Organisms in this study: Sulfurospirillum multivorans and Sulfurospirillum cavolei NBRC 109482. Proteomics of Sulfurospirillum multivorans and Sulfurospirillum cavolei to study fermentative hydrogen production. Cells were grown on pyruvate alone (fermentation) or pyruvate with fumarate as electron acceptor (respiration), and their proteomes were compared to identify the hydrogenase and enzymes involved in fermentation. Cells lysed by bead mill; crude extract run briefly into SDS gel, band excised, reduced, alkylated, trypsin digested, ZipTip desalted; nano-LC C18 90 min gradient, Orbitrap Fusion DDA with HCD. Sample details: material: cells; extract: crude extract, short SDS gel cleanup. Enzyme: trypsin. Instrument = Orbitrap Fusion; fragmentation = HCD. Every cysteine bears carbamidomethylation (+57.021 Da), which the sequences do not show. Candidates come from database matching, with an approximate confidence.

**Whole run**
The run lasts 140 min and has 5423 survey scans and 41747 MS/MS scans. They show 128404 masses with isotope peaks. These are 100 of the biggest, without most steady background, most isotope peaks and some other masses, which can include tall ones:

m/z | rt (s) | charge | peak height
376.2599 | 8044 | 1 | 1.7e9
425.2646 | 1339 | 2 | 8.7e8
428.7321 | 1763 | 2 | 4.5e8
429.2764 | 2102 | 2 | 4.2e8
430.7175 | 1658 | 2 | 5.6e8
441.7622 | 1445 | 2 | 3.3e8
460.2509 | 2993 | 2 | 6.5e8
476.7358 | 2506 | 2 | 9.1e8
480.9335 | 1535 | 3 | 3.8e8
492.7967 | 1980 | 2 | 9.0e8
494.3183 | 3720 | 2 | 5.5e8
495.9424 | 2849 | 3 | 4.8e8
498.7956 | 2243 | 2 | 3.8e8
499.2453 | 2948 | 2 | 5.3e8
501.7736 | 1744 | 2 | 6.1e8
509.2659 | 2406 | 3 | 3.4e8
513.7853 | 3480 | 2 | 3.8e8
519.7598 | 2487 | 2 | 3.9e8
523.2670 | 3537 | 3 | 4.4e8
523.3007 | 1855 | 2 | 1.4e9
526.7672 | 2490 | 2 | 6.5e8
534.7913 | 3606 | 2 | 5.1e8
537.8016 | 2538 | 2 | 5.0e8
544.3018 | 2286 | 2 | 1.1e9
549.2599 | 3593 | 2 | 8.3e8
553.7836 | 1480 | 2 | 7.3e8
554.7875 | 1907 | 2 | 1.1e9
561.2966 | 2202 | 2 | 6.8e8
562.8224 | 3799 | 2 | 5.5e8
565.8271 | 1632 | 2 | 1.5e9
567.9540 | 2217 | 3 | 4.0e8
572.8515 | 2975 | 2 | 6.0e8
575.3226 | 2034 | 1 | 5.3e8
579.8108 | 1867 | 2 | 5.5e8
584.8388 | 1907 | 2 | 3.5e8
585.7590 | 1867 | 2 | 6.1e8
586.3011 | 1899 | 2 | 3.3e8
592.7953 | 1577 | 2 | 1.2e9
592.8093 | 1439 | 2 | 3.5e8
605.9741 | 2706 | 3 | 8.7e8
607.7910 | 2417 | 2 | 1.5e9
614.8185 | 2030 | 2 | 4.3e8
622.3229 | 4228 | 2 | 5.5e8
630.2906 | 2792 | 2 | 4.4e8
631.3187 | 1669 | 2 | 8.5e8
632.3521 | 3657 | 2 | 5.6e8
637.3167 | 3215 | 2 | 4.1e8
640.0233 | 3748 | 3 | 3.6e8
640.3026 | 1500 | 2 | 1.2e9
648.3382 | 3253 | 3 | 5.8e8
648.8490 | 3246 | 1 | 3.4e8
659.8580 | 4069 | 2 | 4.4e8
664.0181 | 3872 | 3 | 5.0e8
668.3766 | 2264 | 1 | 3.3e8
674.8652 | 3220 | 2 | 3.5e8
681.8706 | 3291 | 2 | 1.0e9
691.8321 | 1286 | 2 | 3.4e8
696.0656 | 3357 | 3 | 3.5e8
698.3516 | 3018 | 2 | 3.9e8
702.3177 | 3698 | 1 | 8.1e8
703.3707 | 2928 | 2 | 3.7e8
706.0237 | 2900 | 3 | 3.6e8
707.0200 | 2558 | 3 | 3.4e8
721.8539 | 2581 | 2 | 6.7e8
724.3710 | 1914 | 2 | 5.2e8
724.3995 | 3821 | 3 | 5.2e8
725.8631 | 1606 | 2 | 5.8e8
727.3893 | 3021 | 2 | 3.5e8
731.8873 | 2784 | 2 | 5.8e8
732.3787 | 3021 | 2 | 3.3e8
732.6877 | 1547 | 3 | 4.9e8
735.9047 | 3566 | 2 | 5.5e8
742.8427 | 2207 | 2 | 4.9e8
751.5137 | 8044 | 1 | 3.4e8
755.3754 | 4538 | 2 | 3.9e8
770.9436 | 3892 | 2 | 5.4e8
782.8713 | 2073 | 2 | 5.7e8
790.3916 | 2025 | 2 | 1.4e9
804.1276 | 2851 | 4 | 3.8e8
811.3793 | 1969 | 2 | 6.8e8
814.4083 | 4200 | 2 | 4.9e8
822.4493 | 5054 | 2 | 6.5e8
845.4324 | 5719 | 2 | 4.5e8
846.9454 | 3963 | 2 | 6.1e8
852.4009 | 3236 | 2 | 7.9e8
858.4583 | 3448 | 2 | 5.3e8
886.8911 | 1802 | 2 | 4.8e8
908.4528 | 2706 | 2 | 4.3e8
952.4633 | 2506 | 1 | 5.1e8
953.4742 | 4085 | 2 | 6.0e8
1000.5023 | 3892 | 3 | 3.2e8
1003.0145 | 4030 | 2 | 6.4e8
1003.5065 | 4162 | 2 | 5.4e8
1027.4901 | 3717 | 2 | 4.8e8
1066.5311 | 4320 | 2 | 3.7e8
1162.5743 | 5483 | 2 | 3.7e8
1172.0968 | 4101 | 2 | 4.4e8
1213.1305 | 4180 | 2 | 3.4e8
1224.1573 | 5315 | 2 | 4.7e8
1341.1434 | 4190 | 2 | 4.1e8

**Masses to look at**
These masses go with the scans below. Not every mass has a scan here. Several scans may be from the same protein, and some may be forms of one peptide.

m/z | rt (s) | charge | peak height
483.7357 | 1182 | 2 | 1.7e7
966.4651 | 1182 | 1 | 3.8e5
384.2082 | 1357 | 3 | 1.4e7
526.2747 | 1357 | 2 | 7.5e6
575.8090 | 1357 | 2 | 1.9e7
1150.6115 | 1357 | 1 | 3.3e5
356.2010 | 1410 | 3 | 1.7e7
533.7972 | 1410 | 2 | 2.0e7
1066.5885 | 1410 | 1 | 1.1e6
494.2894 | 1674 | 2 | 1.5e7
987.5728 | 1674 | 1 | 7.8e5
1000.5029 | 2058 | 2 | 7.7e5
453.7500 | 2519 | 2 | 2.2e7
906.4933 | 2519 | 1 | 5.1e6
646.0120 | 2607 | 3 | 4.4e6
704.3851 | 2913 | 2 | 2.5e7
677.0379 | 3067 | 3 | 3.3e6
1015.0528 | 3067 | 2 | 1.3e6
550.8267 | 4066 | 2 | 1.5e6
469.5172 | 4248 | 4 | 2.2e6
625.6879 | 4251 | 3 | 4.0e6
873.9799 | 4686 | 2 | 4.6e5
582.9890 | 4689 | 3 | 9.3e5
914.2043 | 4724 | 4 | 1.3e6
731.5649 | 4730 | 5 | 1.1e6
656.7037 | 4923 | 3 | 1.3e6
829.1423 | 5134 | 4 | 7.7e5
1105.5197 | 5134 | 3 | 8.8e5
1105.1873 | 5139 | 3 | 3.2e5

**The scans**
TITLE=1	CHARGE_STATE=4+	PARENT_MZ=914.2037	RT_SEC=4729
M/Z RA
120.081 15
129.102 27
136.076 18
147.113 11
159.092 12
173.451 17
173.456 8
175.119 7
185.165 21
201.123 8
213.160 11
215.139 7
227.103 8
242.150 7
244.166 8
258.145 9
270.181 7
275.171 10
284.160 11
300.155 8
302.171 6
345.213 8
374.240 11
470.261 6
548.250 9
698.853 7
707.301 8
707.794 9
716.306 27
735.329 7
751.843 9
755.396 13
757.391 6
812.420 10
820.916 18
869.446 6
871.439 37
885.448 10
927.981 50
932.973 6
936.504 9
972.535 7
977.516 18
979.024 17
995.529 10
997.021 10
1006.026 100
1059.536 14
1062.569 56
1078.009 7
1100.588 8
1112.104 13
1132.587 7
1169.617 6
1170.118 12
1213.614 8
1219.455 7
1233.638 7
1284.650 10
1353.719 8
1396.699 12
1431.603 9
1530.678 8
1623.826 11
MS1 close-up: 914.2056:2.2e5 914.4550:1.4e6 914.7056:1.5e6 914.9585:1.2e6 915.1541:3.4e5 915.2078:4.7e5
Assigned peaks:
- y1 +K, 147.11
- y2 +Q, 275.17
- y3 +V, 374.24
- y4^2+ +L, 244.17
- y8, 995.53
- y9 +H, 1132.59
- y10 +T, 1233.64
- y11 +Y, 1396.70
- y11^2+, 698.85
- y12^2+ +I, 755.40
- y13^2+ +M, 820.92
- y14^2+ +T, 871.44
- y15^2+ +L, 927.98
- y16^2+ +V, 977.52
- y17^2+ +G, 1006.03
- y18^2+ +I, 1062.57
- y19^2+ +V, 1112.10
- y20^2+ +D, 1169.62
- b2 +IV, 213.16
- b6, 757.39
- b7 +Q, 885.45
- b12, 1431.60
- b12^2+, 716.31
- b13 +V, 1530.68
- y1-18, 129.10
- y2-17, 258.15
- y17-18^2+, 997.02
- b12-18^2+, 707.30
- b12-17^2+, 707.79
- a2, 185.17
- internal LT, 215.14
- internal VIG, 270.18
- internal ELVQ, 470.26
- imm Y, 136.08
- imm W, 159.09
- y20^2+ M+1, 1170.12
Shortlist:
#1 IVKDDWQDDNSDVIGVLTMIYTHHQNELVQK | 99%
Protein: Putative nickel-responsive regulator (nikR, A0AA86DZP7)

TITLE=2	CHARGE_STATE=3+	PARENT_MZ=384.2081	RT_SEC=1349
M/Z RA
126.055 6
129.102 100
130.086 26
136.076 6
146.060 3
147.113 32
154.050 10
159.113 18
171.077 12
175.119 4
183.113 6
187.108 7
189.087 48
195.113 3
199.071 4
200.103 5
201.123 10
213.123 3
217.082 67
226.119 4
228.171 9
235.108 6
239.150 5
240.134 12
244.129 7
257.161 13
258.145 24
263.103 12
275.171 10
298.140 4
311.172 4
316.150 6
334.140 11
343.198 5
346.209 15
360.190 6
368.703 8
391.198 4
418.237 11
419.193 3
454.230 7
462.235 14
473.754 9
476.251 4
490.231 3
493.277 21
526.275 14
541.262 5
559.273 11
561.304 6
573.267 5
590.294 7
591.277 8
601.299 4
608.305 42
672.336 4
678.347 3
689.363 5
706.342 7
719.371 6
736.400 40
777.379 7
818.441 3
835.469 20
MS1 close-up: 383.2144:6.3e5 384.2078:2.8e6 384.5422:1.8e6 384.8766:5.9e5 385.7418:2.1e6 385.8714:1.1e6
Assigned peaks:
- y1 +K, 147.11
- y2 +Q, 275.17
- y3 +A, 346.21
- y4 +F, 493.28
- y5 +D, 608.31
- y6 +K, 736.40
- y6^2+, 368.70
- y7 +V, 835.47
- y7^2+, 418.24
- y9^2+ +SE, 526.28
- b2 +VS, 187.11
- b3 +E, 316.15
- y1-18, 129.10
- y1-17, 130.09
- y2-18, 257.16
- y2-17, 258.15
- y4-17, 476.25
- y5-18, 590.29
- y5-17, 591.28
- y6-17, 719.37
- y6-17^2+, 360.19
- y7-17, 818.44
- y8-18^2+, 473.75
- b3-18, 298.14
- a2, 159.11
- internal SE-28, 189.09
- internal SE-18, 199.07
- internal AQ, 200.10
- internal SE, 217.08
- internal VK, 228.17
- internal DF-28, 235.11
- internal KD, 244.13
- internal DF, 263.10
- internal DFA, 334.14
- internal VKD, 343.20
- internal KDF, 391.20
- internal KDFA, 462.24
Shortlist:
#1 VSEVKDFAQK | 99%
Protein: Putative nickel-responsive regulator (nikR, A0AA86DZP7)

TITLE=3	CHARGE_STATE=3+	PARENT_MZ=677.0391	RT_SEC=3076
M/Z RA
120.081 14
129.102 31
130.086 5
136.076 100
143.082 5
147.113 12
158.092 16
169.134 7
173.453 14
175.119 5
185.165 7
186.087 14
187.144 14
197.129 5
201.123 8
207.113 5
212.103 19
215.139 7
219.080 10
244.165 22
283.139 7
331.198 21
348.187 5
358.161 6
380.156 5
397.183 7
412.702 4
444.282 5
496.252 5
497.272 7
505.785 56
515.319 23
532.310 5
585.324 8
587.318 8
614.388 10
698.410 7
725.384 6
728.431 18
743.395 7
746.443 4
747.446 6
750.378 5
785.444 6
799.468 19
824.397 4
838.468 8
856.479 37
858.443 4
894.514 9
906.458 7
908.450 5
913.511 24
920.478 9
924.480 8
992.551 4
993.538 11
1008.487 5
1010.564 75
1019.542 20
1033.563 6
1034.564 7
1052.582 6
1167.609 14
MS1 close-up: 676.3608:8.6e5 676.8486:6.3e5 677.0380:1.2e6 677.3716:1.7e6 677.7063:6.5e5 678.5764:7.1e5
Assigned peaks:
- y1 +K, 147.11
- y2 +P, 244.17
- y3 +S, 331.20
- y4 +L, 444.28
- y5 +A, 515.32
- y6 +V, 614.39
- y7 +N, 728.43
- y8 +A, 799.47
- y9 +N, 913.51
- y10 +P, 1010.56
- y10^2+, 505.79
- y11^2+ +Y, 587.32
- b5, 585.32
- b6 +L, 698.41
- b7 +S, 785.44
- b8 +A, 856.48
- b9 +Y, 1019.54
- y1-18, 129.10
- y1-17, 130.09
- y10-18, 992.55
- y10-17, 993.54
- y10-17^2+, 497.27
- b8-18, 838.47
- internal NA-28, 158.09
- internal NA, 186.09
- internal LS, 201.12
- internal PN, 212.10
- internal PNA, 283.14
- internal DEI, 358.16
- internal PNAN, 397.18
- internal PNANV, 496.25
- imm Y, 136.08
Shortlist:
#1 VKDEILSAYPNANVALSPK | 99%
Protein: Rdx family protein (SMUL_2374, A0AA86E0D9)

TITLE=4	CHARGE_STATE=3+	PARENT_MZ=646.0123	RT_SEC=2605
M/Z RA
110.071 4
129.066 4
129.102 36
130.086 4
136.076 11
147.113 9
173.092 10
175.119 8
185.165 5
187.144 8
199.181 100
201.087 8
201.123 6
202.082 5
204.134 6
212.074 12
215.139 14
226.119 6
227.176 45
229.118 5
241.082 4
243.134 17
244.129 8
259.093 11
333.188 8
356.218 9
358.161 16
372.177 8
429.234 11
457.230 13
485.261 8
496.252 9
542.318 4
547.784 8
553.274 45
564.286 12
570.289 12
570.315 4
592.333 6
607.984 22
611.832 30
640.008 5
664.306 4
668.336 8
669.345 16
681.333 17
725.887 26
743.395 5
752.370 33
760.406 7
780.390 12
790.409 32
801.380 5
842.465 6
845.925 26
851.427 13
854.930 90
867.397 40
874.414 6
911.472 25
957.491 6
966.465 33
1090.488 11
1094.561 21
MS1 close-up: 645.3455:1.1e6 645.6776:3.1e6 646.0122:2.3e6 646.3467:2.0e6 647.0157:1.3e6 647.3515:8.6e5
Assigned peaks:
- y1 +R, 175.12
- y3 +AS, 333.19
- y4 +Y, 496.25
- y5 +G, 553.27
- y6 +Q, 681.33
- y7 +A, 752.37
- y8 +D, 867.40
- y9 +V, 966.47
- y10 +K, 1094.56
- y10^2+, 547.78
- y11^2+ +K, 611.83
- y12^2+ +D, 669.35
- y13^2+ +L, 725.89
- y14^2+ +E, 790.41
- y15^2+ +E, 854.93
- y15^3+, 570.29
- y16^2+ +L, 911.47
- y16^3+, 607.98
- b2 +LL, 227.18
- b3 +E, 356.22
- b4 +E, 485.26
- b10^2+, 592.33
- y6-17, 664.31
- y15-18^2+, 845.93
- a2, 199.18
- parent-17^3+, 640.01
- internal LD-28, 201.12
- internal LE-28, 215.14
- internal LD, 229.12
- internal EE-18, 241.08
- internal LE, 243.13
- internal DK, 244.13
- internal EE, 259.09
- internal ELD, 358.16
- internal LEE, 372.18
- imm Y, 136.08
Shortlist:
#1 LLEELDKKVDAQGYASR via the M+1 peak | 99%
Protein: Putative nickel-responsive regulator (nikR, A0AA86DZP7)

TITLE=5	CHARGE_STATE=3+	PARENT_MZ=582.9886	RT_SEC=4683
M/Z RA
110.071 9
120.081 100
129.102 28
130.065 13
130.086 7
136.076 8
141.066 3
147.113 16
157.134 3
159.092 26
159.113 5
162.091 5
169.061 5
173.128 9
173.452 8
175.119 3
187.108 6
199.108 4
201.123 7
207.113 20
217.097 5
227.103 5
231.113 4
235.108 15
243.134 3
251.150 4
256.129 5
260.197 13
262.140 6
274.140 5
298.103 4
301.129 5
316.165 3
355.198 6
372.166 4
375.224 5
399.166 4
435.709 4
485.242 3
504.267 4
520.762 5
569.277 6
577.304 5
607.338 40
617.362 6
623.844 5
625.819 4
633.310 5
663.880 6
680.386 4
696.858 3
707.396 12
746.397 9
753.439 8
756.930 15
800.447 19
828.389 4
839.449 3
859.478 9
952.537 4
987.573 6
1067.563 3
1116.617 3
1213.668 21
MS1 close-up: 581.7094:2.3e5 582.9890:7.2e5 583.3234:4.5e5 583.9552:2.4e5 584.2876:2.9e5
Assigned peaks:
- y1 +K, 147.11
- y2 +D, 262.14
- y3 +L, 375.22
- y4 +E, 504.27
- y5 +E, 633.31
- y6 +L, 746.40
- y7 +L, 859.48
- y8 +K, 987.57
- y9 +E, 1116.62
- y10 +P, 1213.67
- y10^2+, 607.34
- y11^2+ +L, 663.88
- y12^2+ +S, 707.40
- y13^2+ +V, 756.93
- y14^2+ +S, 800.45
- b2 +FS, 235.11
- y1-18, 129.10
- y1-17, 130.09
- b2-18, 217.10
- b3-18, 316.17
- a2, 207.11
- internal SV-28, 159.11
- internal SL-28, 173.13
- internal SV, 187.11
- internal PE-28, 199.11
- internal SL, 201.12
- internal PE, 227.10
- internal LE, 243.13
- internal SVS-18, 256.13
- internal SVS, 274.14
- internal PEK, 355.20
- imm F, 120.08
Shortlist:
#1 FSVSLPEKLLEELDK | 99%
Protein: Putative nickel-responsive regulator (nikR, A0AA86DZP7)

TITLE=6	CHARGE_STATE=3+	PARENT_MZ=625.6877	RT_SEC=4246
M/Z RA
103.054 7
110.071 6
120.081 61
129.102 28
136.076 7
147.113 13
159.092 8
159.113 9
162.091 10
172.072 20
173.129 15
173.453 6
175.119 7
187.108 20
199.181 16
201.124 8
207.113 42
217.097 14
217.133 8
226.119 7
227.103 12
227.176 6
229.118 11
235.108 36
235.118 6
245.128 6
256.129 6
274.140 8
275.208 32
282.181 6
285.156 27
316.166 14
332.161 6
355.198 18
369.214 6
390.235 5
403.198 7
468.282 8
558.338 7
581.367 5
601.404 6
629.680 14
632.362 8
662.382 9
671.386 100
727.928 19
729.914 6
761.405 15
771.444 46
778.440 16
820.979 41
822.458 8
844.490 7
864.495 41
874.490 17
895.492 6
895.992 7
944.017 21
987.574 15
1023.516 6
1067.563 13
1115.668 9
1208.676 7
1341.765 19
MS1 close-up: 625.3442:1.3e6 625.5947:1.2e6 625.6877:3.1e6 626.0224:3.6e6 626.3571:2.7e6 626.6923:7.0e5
Compared with scan 5, this peptide measures about 128.10 Da heavier. Recurring here: scan 5's b2 and y1. Moved by the same mass: that scan's y2 to 390.24 (y3 here), y4 to 632.36 (y5 here), y5 to 761.41 (y6 here), y6 to 874.49 (y7 here), y7 to 987.57 (y8 here).
Assigned peaks:
- y1 +K, 147.11
- y2 +K, 275.21
- y3 +D, 390.24
- y5 +EL, 632.36
- y6 +E, 761.41
- y7 +L, 874.49
- y8 +L, 987.57
- y9 +K, 1115.67
- y9^2+, 558.34
- y11 +PE, 1341.77
- y11^2+, 671.39
- y12^2+ +L, 727.93
- y13^2+ +S, 771.44
- y14^2+ +V, 820.98
- y15^2+ +S, 864.50
- b2 +FS, 235.11
- y1-18, 129.10
- y3-17^2+, 187.11
- y11-18^2+, 662.38
- b2-18, 217.10
- b3-18, 316.17
- b4-18, 403.20
- a2, 207.11
- internal SL-28, 173.13
- internal LL-28, 199.18
- internal SL, 201.12
- internal PE, 227.10
- internal LL, 227.18
- internal LD, 229.12
- internal SVS-18, 256.13
- internal SVS, 274.14
- internal PEK, 355.20
- internal LPEK, 468.28
- internal PEKLL, 581.37
- imm F, 120.08
Shortlist:
#1 FSVSLPEKLLEELDKK | 99%
Protein: Putative nickel-responsive regulator (nikR, A0AA86DZP7)

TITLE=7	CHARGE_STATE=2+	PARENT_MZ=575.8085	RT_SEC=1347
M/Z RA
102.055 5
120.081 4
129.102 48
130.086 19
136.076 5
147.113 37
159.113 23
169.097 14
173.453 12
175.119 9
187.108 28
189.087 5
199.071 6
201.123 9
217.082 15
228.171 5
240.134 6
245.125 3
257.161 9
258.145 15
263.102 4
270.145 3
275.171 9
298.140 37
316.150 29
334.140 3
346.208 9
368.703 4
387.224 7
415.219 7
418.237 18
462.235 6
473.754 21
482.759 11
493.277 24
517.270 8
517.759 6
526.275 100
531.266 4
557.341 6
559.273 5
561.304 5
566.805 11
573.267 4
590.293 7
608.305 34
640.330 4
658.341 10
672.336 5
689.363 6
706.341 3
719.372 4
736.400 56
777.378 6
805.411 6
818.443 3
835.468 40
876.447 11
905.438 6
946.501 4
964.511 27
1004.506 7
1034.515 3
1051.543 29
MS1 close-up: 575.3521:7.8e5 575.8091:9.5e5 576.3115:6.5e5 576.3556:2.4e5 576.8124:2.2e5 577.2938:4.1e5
The same neutral mass as scan 2, at another charge and at about the same time. Shared peaks include scan 2's y3, y4, y5, y6, y6^2+, y7, y7^2+ and y9^2+.
Assigned peaks:
- y1 +K, 147.11
- y2 +Q, 275.17
- y3 +A, 346.21
- y4 +F, 493.28
- y5 +D, 608.31
- y6 +K, 736.40
- y6^2+, 368.70
- y7 +V, 835.47
- y7^2+, 418.24
- y8 +E, 964.51
- y8^2+, 482.76
- y9 +S, 1051.54
- y9^2+, 526.28
- b2 +VS, 187.11
- b3 +E, 316.15
- b4 +V, 415.22
- b6 +KD, 658.34
- b7 +F, 805.41
- b8 +A, 876.45
- b9 +Q, 1004.51
- y1-18, 129.10
- y1-17, 130.09
- y2-18, 257.16
- y2-17, 258.15
- y5-18, 590.29
- y6-17, 719.37
- y7-17, 818.44
- y8-18, 946.50
- y8-18^2+, 473.75
- y9-17, 1034.52
- y9-18^2+, 517.27
- y9-17^2+, 517.76
- b2-18, 169.10
- b3-18, 298.14
- b6-18, 640.33
- a2, 159.11
- a4, 387.22
- parent-18^2+, 566.81
- internal SE-28, 189.09
- internal SE-18, 199.07
- internal SE, 217.08
- internal VK, 228.17
- internal DF, 263.10
- internal DFA, 334.14
- internal KDFA, 462.24
- imm E, 102.06
- imm F, 120.08
Shortlist:
#1 VSEVKDFAQK | 99%
Protein: Putative nickel-responsive regulator (nikR, A0AA86DZP7)

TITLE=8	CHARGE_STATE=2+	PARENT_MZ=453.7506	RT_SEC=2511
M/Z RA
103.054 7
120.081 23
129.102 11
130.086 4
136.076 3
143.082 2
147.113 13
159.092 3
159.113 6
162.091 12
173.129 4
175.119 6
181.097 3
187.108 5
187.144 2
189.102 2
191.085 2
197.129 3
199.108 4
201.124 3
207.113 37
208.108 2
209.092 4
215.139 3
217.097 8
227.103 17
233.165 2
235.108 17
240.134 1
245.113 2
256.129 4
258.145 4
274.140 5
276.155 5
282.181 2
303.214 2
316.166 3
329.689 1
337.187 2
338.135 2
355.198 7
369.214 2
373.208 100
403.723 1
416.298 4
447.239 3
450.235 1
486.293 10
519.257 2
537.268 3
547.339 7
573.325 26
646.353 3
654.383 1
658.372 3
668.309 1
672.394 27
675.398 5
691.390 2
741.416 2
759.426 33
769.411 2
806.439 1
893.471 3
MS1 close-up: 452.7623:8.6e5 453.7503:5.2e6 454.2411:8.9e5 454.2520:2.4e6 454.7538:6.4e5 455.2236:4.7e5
Against scan 5, this peptide measures about 840.46 Da lighter. The peaks in common include that scan's b2 and y1. Shifted by that mass: that scan's y9 to 276.16 (y2 here), y10 to 373.21 (y3 here).
Assigned peaks:
- y1 +K, 147.11
- y2 +E, 276.16
- y3 +P, 373.21
- y4 +L, 486.29
- y5 +S, 573.33
- y6 +V, 672.39
- y7 +S, 759.43
- b2 +FS, 235.11
- y1-18, 129.10
- y1-17, 130.09
- y2-18, 258.15
- y3-18, 355.20
- y6-18, 654.38
- y7-18, 741.42
- b2-18, 217.10
- b3-18, 316.17
- a2, 207.11
- internal SV-28, 159.11
- internal SL-28, 173.13
- internal SV, 187.11
- internal PE-28, 199.11
- internal SL, 201.12
- internal PE-18, 209.09
- internal PE, 227.10
- internal SVS-18, 256.13
- internal SVS, 274.14
- imm F, 120.08
Shortlist:
#1 FSVSLPEK | 99%
Protein: Putative nickel-responsive regulator (nikR, A0AA86DZP7)

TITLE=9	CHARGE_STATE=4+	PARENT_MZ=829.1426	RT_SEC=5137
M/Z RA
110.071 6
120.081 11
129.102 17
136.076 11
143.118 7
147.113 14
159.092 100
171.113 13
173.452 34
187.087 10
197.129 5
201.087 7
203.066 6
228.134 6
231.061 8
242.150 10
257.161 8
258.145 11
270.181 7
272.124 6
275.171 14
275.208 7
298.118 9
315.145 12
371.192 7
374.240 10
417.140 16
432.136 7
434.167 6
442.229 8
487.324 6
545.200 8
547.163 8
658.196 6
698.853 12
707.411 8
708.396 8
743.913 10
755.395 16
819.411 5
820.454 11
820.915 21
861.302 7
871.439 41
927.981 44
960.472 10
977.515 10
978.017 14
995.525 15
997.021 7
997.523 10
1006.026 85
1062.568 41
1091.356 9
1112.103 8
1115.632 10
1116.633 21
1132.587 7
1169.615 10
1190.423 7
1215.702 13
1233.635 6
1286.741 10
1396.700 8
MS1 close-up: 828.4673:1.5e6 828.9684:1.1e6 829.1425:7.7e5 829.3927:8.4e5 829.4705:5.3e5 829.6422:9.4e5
Against scan 1, the neutral mass is about 340.24 Da lighter. Shared peaks include scan 1's y13^2+, y14^2+, y15^2+, y16^2+, y17^2+, y18^2+, y19^2+ and y20^2+. Shifted by that mass: that scan's b6 to 417.14 (b3 here), b7 to 545.20 (b4 here), b12 to 1091.36 (b9 here), b13 to 1190.42 (b10 here).
Assigned peaks:
- y1 +K, 147.11
- y2 +Q, 275.17
- y3 +V, 374.24
- y4 +L, 487.32
- y8, 995.53
- y9 +H, 1132.59
- y10 +T, 1233.64
- y11 +Y, 1396.70
- y11^2+, 698.85
- y12^2+ +I, 755.40
- y13^2+ +M, 820.92
- y14^2+ +T, 871.44
- y15^2+ +L, 927.98
- y16^2+ +V, 977.52
- y17^2+ +G, 1006.03
- y18^2+ +I, 1062.57
- y19^2+ +V, 1112.10
- y20^2+ +D, 1169.62
- b2 +DD, 231.06
- b3 +W, 417.14
- b4 +Q, 545.20
- b9, 1091.36
- b10 +V, 1190.42
- y1-18, 129.10
- y2-18, 257.16
- y2-17, 258.15
- y17-18^2+, 997.02
- a2, 203.07
- internal VQ, 228.13
- internal VIG, 270.18
- internal WQ, 315.15
- internal DDNS, 432.14
- imm H, 110.07
- imm Y, 136.08
- imm W, 159.09
- y16^2+ M+1, 978.02
- y17-18^2+ M+1, 997.52
Shortlist:
#1 DDWQDDNSDVIGVLTMIYTHHQNELVQK | 99%
Protein: Putative nickel-responsive regulator (nikR, A0AA86DZP7)
Apparently also in the isolation window: GLAEAVNELEELLKK/2 at m/z 828.47, with b2 171.11, b3 242.15, y2 275.21, b4 371.19, b5 442.23, y9 1115.63

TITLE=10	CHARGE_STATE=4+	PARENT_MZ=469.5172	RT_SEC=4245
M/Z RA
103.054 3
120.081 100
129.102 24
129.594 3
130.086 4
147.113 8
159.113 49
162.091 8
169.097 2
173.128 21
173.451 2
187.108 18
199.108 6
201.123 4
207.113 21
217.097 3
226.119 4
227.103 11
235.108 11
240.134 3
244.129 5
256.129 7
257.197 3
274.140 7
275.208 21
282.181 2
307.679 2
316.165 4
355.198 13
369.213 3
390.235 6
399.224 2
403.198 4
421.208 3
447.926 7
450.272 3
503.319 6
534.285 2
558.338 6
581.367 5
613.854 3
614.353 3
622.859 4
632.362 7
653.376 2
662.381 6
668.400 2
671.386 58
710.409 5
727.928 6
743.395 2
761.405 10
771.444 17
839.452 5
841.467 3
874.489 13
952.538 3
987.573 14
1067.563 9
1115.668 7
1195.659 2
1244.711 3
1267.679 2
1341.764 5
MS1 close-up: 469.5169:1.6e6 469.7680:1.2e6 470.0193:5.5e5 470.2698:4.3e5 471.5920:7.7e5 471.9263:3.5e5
The same neutral mass as scan 6, at another charge and at about the same time. The peaks in common include that scan's y7, y8, y9, y9^2+, y11, y11^2+, y12^2+ and y13^2+.
Assigned peaks:
- y1 +K, 147.11
- y2 +K, 275.21
- y3 +D, 390.24
- y4 +L, 503.32
- y5 +E, 632.36
- y6 +E, 761.41
- y7 +L, 874.49
- y8 +L, 987.57
- y9 +K, 1115.67
- y9^2+, 558.34
- y10 +E, 1244.71
- y10^2+, 622.86
- y11 +P, 1341.76
- y11^2+, 671.39
- y11^3+, 447.93
- y12^2+ +L, 727.93
- y13^2+ +S, 771.44
- b2 +FS, 235.11
- b4 +VS, 421.21
- y1-18, 129.10
- y1-17, 130.09
- y2-18, 257.20
- y2-17^2+, 129.59
- y3-17^2+, 187.11
- y5-18, 614.35
- y5-18^2+, 307.68
- y6-18, 743.40
- y10-18^2+, 613.85
- y11-18^2+, 662.38
- b2-18, 217.10
- b3-18, 316.17
- b4-18, 403.20
- a2, 207.11
- internal SL-28, 173.13
- internal PE-28, 199.11
- internal SL, 201.12
- internal PE, 227.10
- internal DK, 244.13
- internal SVS-18, 256.13
- internal SVS, 274.14
- internal PEK, 355.20
- internal PEKLL, 581.37
- internal PEKLLE, 710.41
- imm F, 120.08
Shortlist:
#1 FSVSLPEKLLEELDKK | 99%
Protein: Putative nickel-responsive regulator (nikR, A0AA86DZP7)

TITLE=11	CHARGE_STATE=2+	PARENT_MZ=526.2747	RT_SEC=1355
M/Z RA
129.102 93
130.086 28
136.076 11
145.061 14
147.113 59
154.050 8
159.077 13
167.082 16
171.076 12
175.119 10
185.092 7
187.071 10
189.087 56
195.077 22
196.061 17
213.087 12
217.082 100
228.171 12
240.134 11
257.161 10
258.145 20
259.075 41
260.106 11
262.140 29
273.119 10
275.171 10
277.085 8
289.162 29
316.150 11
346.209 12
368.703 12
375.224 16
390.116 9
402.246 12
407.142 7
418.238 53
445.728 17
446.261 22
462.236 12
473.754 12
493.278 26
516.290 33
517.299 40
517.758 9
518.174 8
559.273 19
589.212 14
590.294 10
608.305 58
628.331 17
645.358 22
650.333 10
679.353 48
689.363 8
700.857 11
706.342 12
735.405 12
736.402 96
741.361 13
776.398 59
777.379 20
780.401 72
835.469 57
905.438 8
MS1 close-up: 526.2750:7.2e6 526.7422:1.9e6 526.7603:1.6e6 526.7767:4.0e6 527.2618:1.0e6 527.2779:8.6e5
Relative to scan 7, the neutral mass is about 99.07 Da lighter. The two peak together, so the shorter may have broken off the longer in the ion source. Shared peaks include that scan's y2, y3, y4, y5, y6, y6^2+, y7 and y7^2+. Moved by the same mass: scan 7's b3 to 217.08 (b2 here), b4 to 316.15 (b3 here), b6 to 559.27 (b5 here), b7 to 706.34 (b6 here), b8 to 777.38 (b7 here).
Assigned peaks:
- y1 +K, 147.11
- y2 +Q, 275.17
- y3 +A, 346.21
- y4 +F, 493.28
- y5 +D, 608.31
- y6 +K, 736.40
- y6^2+, 368.70
- y7 +V, 835.47
- y7^2+, 418.24
- b2 +SE, 217.08
- b3 +V, 316.15
- b5 +KD, 559.27
- b6 +F, 706.34
- b7 +A, 777.38
- b8 +Q, 905.44
- y1-18, 129.10
- y1-17, 130.09
- y2-18, 257.16
- y2-17, 258.15
- y5-18, 590.29
- y8-18^2+, 473.75
- a2, 189.09
- parent-17^2+, 517.76
- internal VK, 228.17
- internal KDFA, 462.24
Shortlist:
#1 SEVKDFAQK | 99%
Protein: Putative nickel-responsive regulator (nikR, A0AA86DZP7)

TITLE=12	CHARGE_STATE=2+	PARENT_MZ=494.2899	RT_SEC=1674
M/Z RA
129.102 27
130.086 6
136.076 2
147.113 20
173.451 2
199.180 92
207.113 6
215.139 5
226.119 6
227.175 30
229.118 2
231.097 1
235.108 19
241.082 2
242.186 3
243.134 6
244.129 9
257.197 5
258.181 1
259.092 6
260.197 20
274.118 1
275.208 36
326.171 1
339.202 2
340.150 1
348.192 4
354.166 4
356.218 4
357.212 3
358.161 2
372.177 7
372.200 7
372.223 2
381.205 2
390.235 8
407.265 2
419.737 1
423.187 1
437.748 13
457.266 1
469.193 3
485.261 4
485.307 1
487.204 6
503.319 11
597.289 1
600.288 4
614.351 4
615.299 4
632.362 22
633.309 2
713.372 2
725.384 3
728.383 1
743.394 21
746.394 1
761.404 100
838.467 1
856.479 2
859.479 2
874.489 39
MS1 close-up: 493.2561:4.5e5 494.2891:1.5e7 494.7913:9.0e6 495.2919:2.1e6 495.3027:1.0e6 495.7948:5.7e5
Relative to scan 10, this peptide measures about 887.47 Da lighter. The peaks in common include that scan's y1, y2, y3, y4, y5, y6 and y7.
Assigned peaks:
- y1 +K, 147.11
- y2 +K, 275.21
- y3 +D, 390.24
- y4 +L, 503.32
- y5 +E, 632.36
- y6 +E, 761.40
- y6^2+, 381.21
- y7 +L, 874.49
- y7^2+, 437.75
- b2 +LL, 227.18
- b3 +E, 356.22
- b4 +E, 485.26
- b6 +LD, 713.37
- y1-18, 129.10
- y1-17, 130.09
- y2-18, 257.20
- y2-17, 258.18
- y3-18, 372.22
- y4-18, 485.31
- y5-18, 614.35
- y6-18, 743.39
- y6-18^2+, 372.20
- y7-18, 856.48
- a2, 199.18
- a4, 457.27
- internal LE-28, 215.14
- internal LD, 229.12
- internal EE-28, 231.10
- internal EE-18, 241.08
- internal LE, 243.13
- internal DK, 244.13
- internal EE, 259.09
- internal ELD-18, 340.15
- internal LEE-18, 354.17
- internal LDK, 357.21
- internal ELD, 358.16
- internal LEE, 372.18
- internal EELD, 487.20
Shortlist:
#1 LLEELDKK | 99%
Protein: Putative nickel-responsive regulator (nikR, A0AA86DZP7)

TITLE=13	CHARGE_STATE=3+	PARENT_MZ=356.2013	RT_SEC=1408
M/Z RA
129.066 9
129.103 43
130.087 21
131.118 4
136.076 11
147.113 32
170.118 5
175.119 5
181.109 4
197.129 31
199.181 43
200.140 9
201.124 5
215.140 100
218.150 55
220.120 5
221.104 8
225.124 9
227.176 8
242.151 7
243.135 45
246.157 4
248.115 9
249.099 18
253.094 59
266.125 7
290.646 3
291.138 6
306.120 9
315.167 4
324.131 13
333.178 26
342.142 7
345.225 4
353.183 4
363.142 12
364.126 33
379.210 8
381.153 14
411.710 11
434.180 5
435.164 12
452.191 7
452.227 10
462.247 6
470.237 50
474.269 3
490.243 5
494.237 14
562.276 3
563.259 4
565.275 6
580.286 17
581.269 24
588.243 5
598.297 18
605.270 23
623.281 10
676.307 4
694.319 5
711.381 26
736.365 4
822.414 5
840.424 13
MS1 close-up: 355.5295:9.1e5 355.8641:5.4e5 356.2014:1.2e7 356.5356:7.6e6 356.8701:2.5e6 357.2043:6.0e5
Assigned peaks:
- y1 +K, 147.11
- y2 +A, 218.15
- y3 +D, 333.18
- y4 +H, 470.24
- y5 +Q, 598.30
- y6 +I, 711.38
- y7 +E, 840.42
- b2 +IL, 227.18
- y1-18, 129.10
- y1-17, 130.09
- y2-18, 200.14
- y2-17, 201.12
- y3-18, 315.17
- y4-18, 452.23
- y5-18, 580.29
- y5-17, 581.27
- y5-18^2+, 290.65
- y5-17^2+, 291.14
- y7-18, 822.41
- y7-18^2+, 411.71
- a2, 199.18
- internal HDA, 324.13
- internal IQH, 379.21
- internal QHD, 381.15
- internal QHDA, 452.19
- internal IQHD, 494.24
Shortlist:
#1 ILEIQHDAK | 99%
Protein: Putative nickel-responsive regulator (nikR, A0AA86DZP7)

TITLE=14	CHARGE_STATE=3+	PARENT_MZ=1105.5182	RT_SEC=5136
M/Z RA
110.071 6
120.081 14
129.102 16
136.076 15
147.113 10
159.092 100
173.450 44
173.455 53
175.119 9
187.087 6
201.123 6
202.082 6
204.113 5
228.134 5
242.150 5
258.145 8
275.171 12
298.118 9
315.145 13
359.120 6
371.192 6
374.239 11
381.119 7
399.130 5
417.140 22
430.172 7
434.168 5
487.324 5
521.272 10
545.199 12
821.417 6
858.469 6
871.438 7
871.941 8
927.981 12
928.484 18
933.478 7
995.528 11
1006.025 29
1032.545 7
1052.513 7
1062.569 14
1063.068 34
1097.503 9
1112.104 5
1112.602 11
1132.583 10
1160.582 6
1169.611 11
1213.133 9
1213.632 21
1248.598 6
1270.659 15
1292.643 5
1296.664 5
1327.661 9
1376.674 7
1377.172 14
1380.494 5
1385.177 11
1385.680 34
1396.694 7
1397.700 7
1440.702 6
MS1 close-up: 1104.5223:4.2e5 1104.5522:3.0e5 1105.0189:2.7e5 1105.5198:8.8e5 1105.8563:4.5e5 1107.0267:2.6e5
Assigned peaks:
- y1 +K, 147.11
- y2 +Q, 275.17
- y3 +V, 374.24
- y4 +L, 487.32
- y7 +QNE, 858.47
- y8 +H, 995.53
- y9 +H, 1132.58
- y11 +YT, 1396.69
- y14^2+ +TMI, 871.44
- y15^2+ +L, 927.98
- y17^2+ +GV, 1006.03
- y18^2+ +I, 1062.57
- y19^2+ +V, 1112.10
- y20^2+ +D, 1169.61
- y21^2+ +S, 1213.13
- y23^2+ +DN, 1327.66
- y24^2+ +D, 1385.18
- b3 +DDW, 417.14
- b4 +Q, 545.20
- y1-18, 129.10
- y2-17, 258.15
- y24-17^2+, 1376.67
- y25-17^2+, 1440.70
- b3-18, 399.13
- internal NS, 202.08
- internal VQ, 228.13
- internal WQ, 315.15
- internal QDD, 359.12
- internal DWQ, 430.17
- imm H, 110.07
- imm Y, 136.08
- imm W, 159.09
- y14^2+ M+1, 871.94
- y15^2+ M+1, 928.48
- y18^2+ M+1, 1063.07
- y19^2+ M+1, 1112.60
- y21^2+ M+1, 1213.63
- y24-17^2+ M+1, 1377.17
- y24^2+ M+1, 1385.68
- y11 M+1, 1397.70
Shortlist:
#1 DDWQDDNSDVIGVLTMIYTHHQNELVQK via the M+1 peak | 70%
#2 DDWQDDN[Deamidated]SDVIGVLTMIYTHHQNELVQK | 25%
Deamidation and a 13C precursor both add about 1 Da.
Protein: Putative nickel-responsive regulator (nikR, A0AA86DZP7)

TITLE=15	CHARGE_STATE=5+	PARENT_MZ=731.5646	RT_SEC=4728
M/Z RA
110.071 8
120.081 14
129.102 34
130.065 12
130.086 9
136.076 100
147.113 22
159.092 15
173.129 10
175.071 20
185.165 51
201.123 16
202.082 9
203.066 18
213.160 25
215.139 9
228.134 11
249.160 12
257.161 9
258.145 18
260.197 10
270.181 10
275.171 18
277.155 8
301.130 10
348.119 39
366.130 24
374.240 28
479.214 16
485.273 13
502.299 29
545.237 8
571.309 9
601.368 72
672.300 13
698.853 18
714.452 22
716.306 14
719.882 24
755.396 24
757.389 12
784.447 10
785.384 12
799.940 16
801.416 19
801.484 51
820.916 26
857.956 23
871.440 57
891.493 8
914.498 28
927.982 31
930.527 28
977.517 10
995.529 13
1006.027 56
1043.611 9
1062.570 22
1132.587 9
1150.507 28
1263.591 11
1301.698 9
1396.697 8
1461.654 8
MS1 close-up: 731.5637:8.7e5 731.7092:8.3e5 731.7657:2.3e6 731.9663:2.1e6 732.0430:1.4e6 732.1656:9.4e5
The same neutral mass as scan 1, at another charge and at about the same time. Shared peaks include scan 1's y11^2+, y12^2+, y13^2+, y14^2+, y15^2+, y16^2+, y17^2+ and y18^2+.
Assigned peaks:
- y1 +K, 147.11
- y2 +Q, 275.17
- y3 +V, 374.24
- y8, 995.53
- y9 +H, 1132.59
- y11 +YT, 1396.70
- y11^2+, 698.85
- y12^2+ +I, 755.40
- y13^2+ +M, 820.92
- y14^2+ +T, 871.44
- y15^2+ +L, 927.98
- y16^2+ +V, 977.52
- y17^2+ +G, 1006.03
- y18^2+ +I, 1062.57
- b2 +IV, 213.16
- b5 +KDD, 571.31
- b6 +W, 757.39
- b12^2+, 716.31
- y1-18, 129.10
- y1-17, 130.09
- y2-18, 257.16
- y2-17, 258.15
- b5-18^2+, 277.16
- a2, 185.17
- internal NS, 202.08
- internal LT, 215.14
- internal VQ, 228.13
- internal VIG, 270.18
- internal KDDW, 545.24
- imm H, 110.07
- imm Y, 136.08
- imm W, 159.09
Shortlist:
#1 IVKDDWQDDNSDVIGVLTMIYTHHQNELVQK | 98%
Protein: Putative nickel-responsive regulator (nikR, A0AA86DZP7)
Apparently also in the isolation window: DSYLLYHEELESLVQNIK/3 at m/z 731.71, with b2 203.07, y2 260.20, b3 366.13, b4 479.21, y4 502.30, y5 601.37, y6 714.45, y7 801.48, y8 930.53, y9 1043.61, b9 1150.51, b10 1263.59, y11 1301.70

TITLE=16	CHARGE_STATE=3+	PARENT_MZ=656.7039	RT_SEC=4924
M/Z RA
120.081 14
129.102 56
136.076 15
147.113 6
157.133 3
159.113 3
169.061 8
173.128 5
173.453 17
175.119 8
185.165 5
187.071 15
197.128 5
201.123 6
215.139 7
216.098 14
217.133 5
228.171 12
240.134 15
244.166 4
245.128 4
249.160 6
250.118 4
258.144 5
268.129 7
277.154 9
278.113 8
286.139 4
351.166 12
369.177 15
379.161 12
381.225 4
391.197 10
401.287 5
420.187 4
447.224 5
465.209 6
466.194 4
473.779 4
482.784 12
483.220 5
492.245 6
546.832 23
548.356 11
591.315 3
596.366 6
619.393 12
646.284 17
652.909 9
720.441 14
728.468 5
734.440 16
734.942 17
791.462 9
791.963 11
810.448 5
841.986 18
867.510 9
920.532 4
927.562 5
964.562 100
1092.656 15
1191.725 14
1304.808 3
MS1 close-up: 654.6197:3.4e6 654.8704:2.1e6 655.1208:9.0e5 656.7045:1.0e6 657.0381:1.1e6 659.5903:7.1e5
Assigned peaks:
- y1 +R, 175.12
- y3 +LL, 401.29
- y4 +F, 548.36
- y5 +A, 619.39
- y6 +T, 720.44
- y7 +F, 867.51
- y8 +P, 964.56
- y8^2+, 482.78
- y9 +K, 1092.66
- y9^2+, 546.83
- y10 +V, 1191.73
- y10^2+, 596.37
- y11 +I, 1304.81
- y11^2+, 652.91
- y12^2+ +Y, 734.44
- y13^2+ +N, 791.46
- y14^2+ +T, 841.99
- b2 +EG, 187.07
- b3 +V, 286.14
- y8-18^2+, 473.78
- b2-18, 169.06
- b3-18, 268.13
- b4-18, 369.18
- b5-18, 483.22
- b6-18, 646.28
- a3, 258.14
- internal VT-28, 173.13
- internal VT, 201.12
- internal TN, 216.10
- internal PF-28, 217.13
- internal VK, 228.17
- internal PF, 245.13
- internal YI-28, 249.16
- internal NY-28, 250.12
- internal YI, 277.15
- internal NY, 278.11
- internal TNY, 379.16
- internal NYI, 391.20
- internal TNYI, 492.25
- imm F, 120.08
- imm Y, 136.08
- y12^2+ M+1, 734.94
- y13^2+ M+1, 791.96
Shortlist:
#1 EGVTNYIVKPFTAFLLR | 99%
Protein: Chemotaxis regulator (SMUL_2947, A0AA86DZB9)

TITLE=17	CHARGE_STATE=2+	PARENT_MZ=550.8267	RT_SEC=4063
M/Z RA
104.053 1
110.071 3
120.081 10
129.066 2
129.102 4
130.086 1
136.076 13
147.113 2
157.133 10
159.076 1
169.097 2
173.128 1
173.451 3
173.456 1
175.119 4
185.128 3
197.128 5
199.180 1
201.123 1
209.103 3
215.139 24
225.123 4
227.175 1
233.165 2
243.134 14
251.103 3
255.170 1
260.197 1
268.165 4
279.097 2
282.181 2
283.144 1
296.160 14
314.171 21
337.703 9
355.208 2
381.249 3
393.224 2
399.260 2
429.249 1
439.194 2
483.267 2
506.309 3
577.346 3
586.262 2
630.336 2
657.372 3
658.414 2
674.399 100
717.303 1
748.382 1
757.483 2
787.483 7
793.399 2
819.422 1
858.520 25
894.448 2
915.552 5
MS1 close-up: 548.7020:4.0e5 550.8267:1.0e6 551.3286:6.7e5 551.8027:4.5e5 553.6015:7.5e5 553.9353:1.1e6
Assigned peaks:
- y1 +R, 175.12
- y3 +FA, 393.22
- y4 +L, 506.31
- y5 +A, 577.35
- y6 +P, 674.40
- y6^2+, 337.70
- y7 +I, 787.48
- y8 +A, 858.52
- b2 +EI, 243.13
- b3 +A, 314.17
- y6-17, 657.37
- b2-18, 225.12
- b3-18, 296.16
- a2, 215.14
- internal IA-28, 157.13
- internal PA, 169.10
- internal IA, 185.13
- internal AIP, 282.18
- internal PALF, 429.25
- imm F, 120.08
Shortlist:
#1 EIAIPALFAR | 99%
Protein: Endonuclease III (SMUL_2249, A0AA86APJ0)

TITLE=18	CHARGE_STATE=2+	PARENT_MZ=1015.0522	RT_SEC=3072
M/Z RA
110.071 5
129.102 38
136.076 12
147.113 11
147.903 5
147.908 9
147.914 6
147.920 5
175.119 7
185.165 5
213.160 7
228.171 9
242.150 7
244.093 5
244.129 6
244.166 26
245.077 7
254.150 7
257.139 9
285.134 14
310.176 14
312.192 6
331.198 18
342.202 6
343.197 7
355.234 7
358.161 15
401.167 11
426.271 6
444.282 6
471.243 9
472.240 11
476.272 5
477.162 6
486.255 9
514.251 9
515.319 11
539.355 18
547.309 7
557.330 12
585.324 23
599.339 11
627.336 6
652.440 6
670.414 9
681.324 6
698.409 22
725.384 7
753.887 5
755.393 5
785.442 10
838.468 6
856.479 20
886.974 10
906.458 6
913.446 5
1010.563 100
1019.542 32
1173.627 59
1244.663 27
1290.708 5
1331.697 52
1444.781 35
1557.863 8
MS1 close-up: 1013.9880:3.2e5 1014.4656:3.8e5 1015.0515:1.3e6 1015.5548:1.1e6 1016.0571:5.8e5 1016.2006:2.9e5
The same neutral mass as scan 3, in a different charge state and at about the same time. Recurring here: scan 3's b8, b9, y1, y2, y3, y4, y5 and y10.
Assigned peaks:
- y1 +K, 147.11
- y2 +P, 244.17
- y3 +S, 331.20
- y4 +L, 444.28
- y5 +A, 515.32
- y10, 1010.56
- y11 +Y, 1173.63
- y12 +A, 1244.66
- y13 +S, 1331.70
- y14 +L, 1444.78
- y15 +I, 1557.86
- b2 +VK, 228.17
- b3 +D, 343.20
- b4 +E, 472.24
- b5 +I, 585.32
- b6 +L, 698.41
- b7 +S, 785.44
- b8 +A, 856.48
- b9 +Y, 1019.54
- y1-18, 129.10
- y4-18, 426.27
- b8-18, 838.47
- a5, 557.33
- a6, 670.41
- internal KD, 244.13
- internal DE, 245.08
- internal DEI, 358.16
- internal DEIL, 471.24
- internal KDEI, 486.26
- imm Y, 136.08
Shortlist:
#1 VKDEILSAYPNANVALSPK | 99%
Protein: Rdx family protein (SMUL_2374, A0AA86E0D9)

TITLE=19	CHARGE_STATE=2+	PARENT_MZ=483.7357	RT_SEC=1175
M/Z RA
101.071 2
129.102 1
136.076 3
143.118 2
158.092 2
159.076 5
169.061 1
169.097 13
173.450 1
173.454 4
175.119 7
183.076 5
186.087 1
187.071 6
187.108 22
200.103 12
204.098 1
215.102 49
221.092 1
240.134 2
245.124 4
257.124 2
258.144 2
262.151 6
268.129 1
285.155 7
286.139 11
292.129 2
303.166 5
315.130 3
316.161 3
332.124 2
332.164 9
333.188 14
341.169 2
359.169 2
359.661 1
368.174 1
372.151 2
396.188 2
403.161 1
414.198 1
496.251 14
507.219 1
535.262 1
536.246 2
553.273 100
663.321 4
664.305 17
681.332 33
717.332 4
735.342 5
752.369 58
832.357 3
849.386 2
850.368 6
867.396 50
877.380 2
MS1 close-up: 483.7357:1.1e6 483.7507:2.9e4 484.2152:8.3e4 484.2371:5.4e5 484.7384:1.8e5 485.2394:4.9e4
Assigned peaks:
- y1 +R, 175.12
- y2 +S, 262.15
- y3 +A, 333.19
- y4 +Y, 496.25
- y5 +G, 553.27
- y6 +Q, 681.33
- y6^2+, 341.17
- y7 +A, 752.37
- y8 +D, 867.40
- b2 +VD, 215.10
- b3 +A, 286.14
- b4 +Q, 414.20
- y1-17, 158.09
- y2-17, 245.12
- y3-17, 316.16
- y5-18, 535.26
- y5-17, 536.25
- y6-18, 663.32
- y6-17, 664.31
- y6-18^2+, 332.16
- y7-17, 735.34
- y7-17^2+, 368.17
- y8-18, 849.39
- y8-17, 850.37
- b3-18, 268.13
- b4-18, 396.19
- a2, 187.11
- a3, 258.14
- internal AS, 159.08
- internal QG, 186.09
- internal DA, 187.07
- internal AQ, 200.10
- internal GY, 221.09
- internal AQG, 257.12
- internal GYA, 292.13
- internal DAQ, 315.13
- internal DAQG, 372.15
- imm Q, 101.07
- imm Y, 136.08
Shortlist:
#1 VDAQGYASR | 99%
Protein: Putative nickel-responsive regulator (nikR, A0AA86DZP7)

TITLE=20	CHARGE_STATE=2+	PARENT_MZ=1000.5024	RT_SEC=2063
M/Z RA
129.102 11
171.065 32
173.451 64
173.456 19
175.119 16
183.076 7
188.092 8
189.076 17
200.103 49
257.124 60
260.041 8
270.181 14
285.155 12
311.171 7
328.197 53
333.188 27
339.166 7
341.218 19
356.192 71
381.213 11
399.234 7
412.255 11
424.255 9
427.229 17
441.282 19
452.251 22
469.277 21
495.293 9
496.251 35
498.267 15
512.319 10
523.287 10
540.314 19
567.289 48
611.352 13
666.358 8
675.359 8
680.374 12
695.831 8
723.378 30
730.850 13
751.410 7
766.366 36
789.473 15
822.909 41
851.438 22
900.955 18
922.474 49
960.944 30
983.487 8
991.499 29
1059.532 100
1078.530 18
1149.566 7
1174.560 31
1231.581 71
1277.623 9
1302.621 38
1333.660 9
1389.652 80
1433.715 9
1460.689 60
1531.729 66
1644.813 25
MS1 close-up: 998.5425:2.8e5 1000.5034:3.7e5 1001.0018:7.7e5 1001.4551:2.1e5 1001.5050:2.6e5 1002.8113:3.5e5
Assigned peaks: no assignments
Shortlist: not identified

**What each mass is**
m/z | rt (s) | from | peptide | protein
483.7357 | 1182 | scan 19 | VDAQGYASR | nikR
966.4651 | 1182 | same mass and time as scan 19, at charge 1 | VDAQGYASR | nikR
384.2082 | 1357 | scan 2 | VSEVKDFAQK | nikR
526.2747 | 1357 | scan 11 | SEVKDFAQK | nikR
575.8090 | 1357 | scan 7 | VSEVKDFAQK | nikR
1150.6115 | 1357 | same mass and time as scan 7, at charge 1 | VSEVKDFAQK | nikR
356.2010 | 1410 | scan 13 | ILEIQHDAK | nikR
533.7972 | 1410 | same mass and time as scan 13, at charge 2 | ILEIQHDAK | nikR
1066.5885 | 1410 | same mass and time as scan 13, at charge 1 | ILEIQHDAK | nikR
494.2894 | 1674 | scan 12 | LLEELDKK | nikR
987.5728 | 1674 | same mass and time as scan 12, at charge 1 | LLEELDKK | nikR
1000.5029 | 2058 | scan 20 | unknown | -
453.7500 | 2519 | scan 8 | FSVSLPEK | nikR
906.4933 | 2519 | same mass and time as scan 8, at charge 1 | FSVSLPEK | nikR
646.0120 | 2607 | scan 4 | LLEELDKKVDAQGYASR via the M+1 peak | nikR
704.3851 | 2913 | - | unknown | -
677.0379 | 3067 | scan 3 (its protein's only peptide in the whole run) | VKDEILSAYPNANVALSPK | Rdx family protein (A0AA86E0D9) (rests on one peptide)
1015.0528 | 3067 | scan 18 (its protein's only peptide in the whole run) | VKDEILSAYPNANVALSPK | Rdx family protein (A0AA86E0D9) (rests on one peptide)
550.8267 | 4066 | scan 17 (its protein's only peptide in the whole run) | EIAIPALFAR | Endonuclease III (A0AA86APJ0) (rests on one peptide)
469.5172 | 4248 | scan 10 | FSVSLPEKLLEELDKK | nikR
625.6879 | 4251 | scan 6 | FSVSLPEKLLEELDKK | nikR
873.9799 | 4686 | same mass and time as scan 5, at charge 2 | FSVSLPEKLLEELDK | nikR
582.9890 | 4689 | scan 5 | FSVSLPEKLLEELDK | nikR
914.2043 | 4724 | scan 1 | IVKDDWQDDNSDVIGVLTMIYTHHQNELVQK | nikR
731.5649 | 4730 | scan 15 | IVKDDWQDDNSDVIGVLTMIYTHHQNELVQK | nikR
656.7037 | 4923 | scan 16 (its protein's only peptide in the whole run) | EGVTNYIVKPFTAFLLR | Chemotaxis regulator (A0AA86DZB9) (rests on one peptide)
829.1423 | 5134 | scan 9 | DDWQDDNSDVIGVLTMIYTHHQNELVQK | nikR
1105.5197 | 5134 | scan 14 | DDWQDDNSDVIGVLTMIYTHHQNELVQK via the M+1 peak (uncertain) | nikR
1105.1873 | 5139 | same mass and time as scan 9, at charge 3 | DDWQDDNSDVIGVLTMIYTHHQNELVQK | nikR

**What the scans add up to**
- Scans 1, 2, 4, 5, 6, 7, 8, 9, 10, 11, 12, 13, 14, 15 and 19: 11 peptides of Putative nickel-responsive regulator (nikR, A0AA86DZP7). These scans cover residues 7-31, 43-82 and 108-117 of its 137 residues.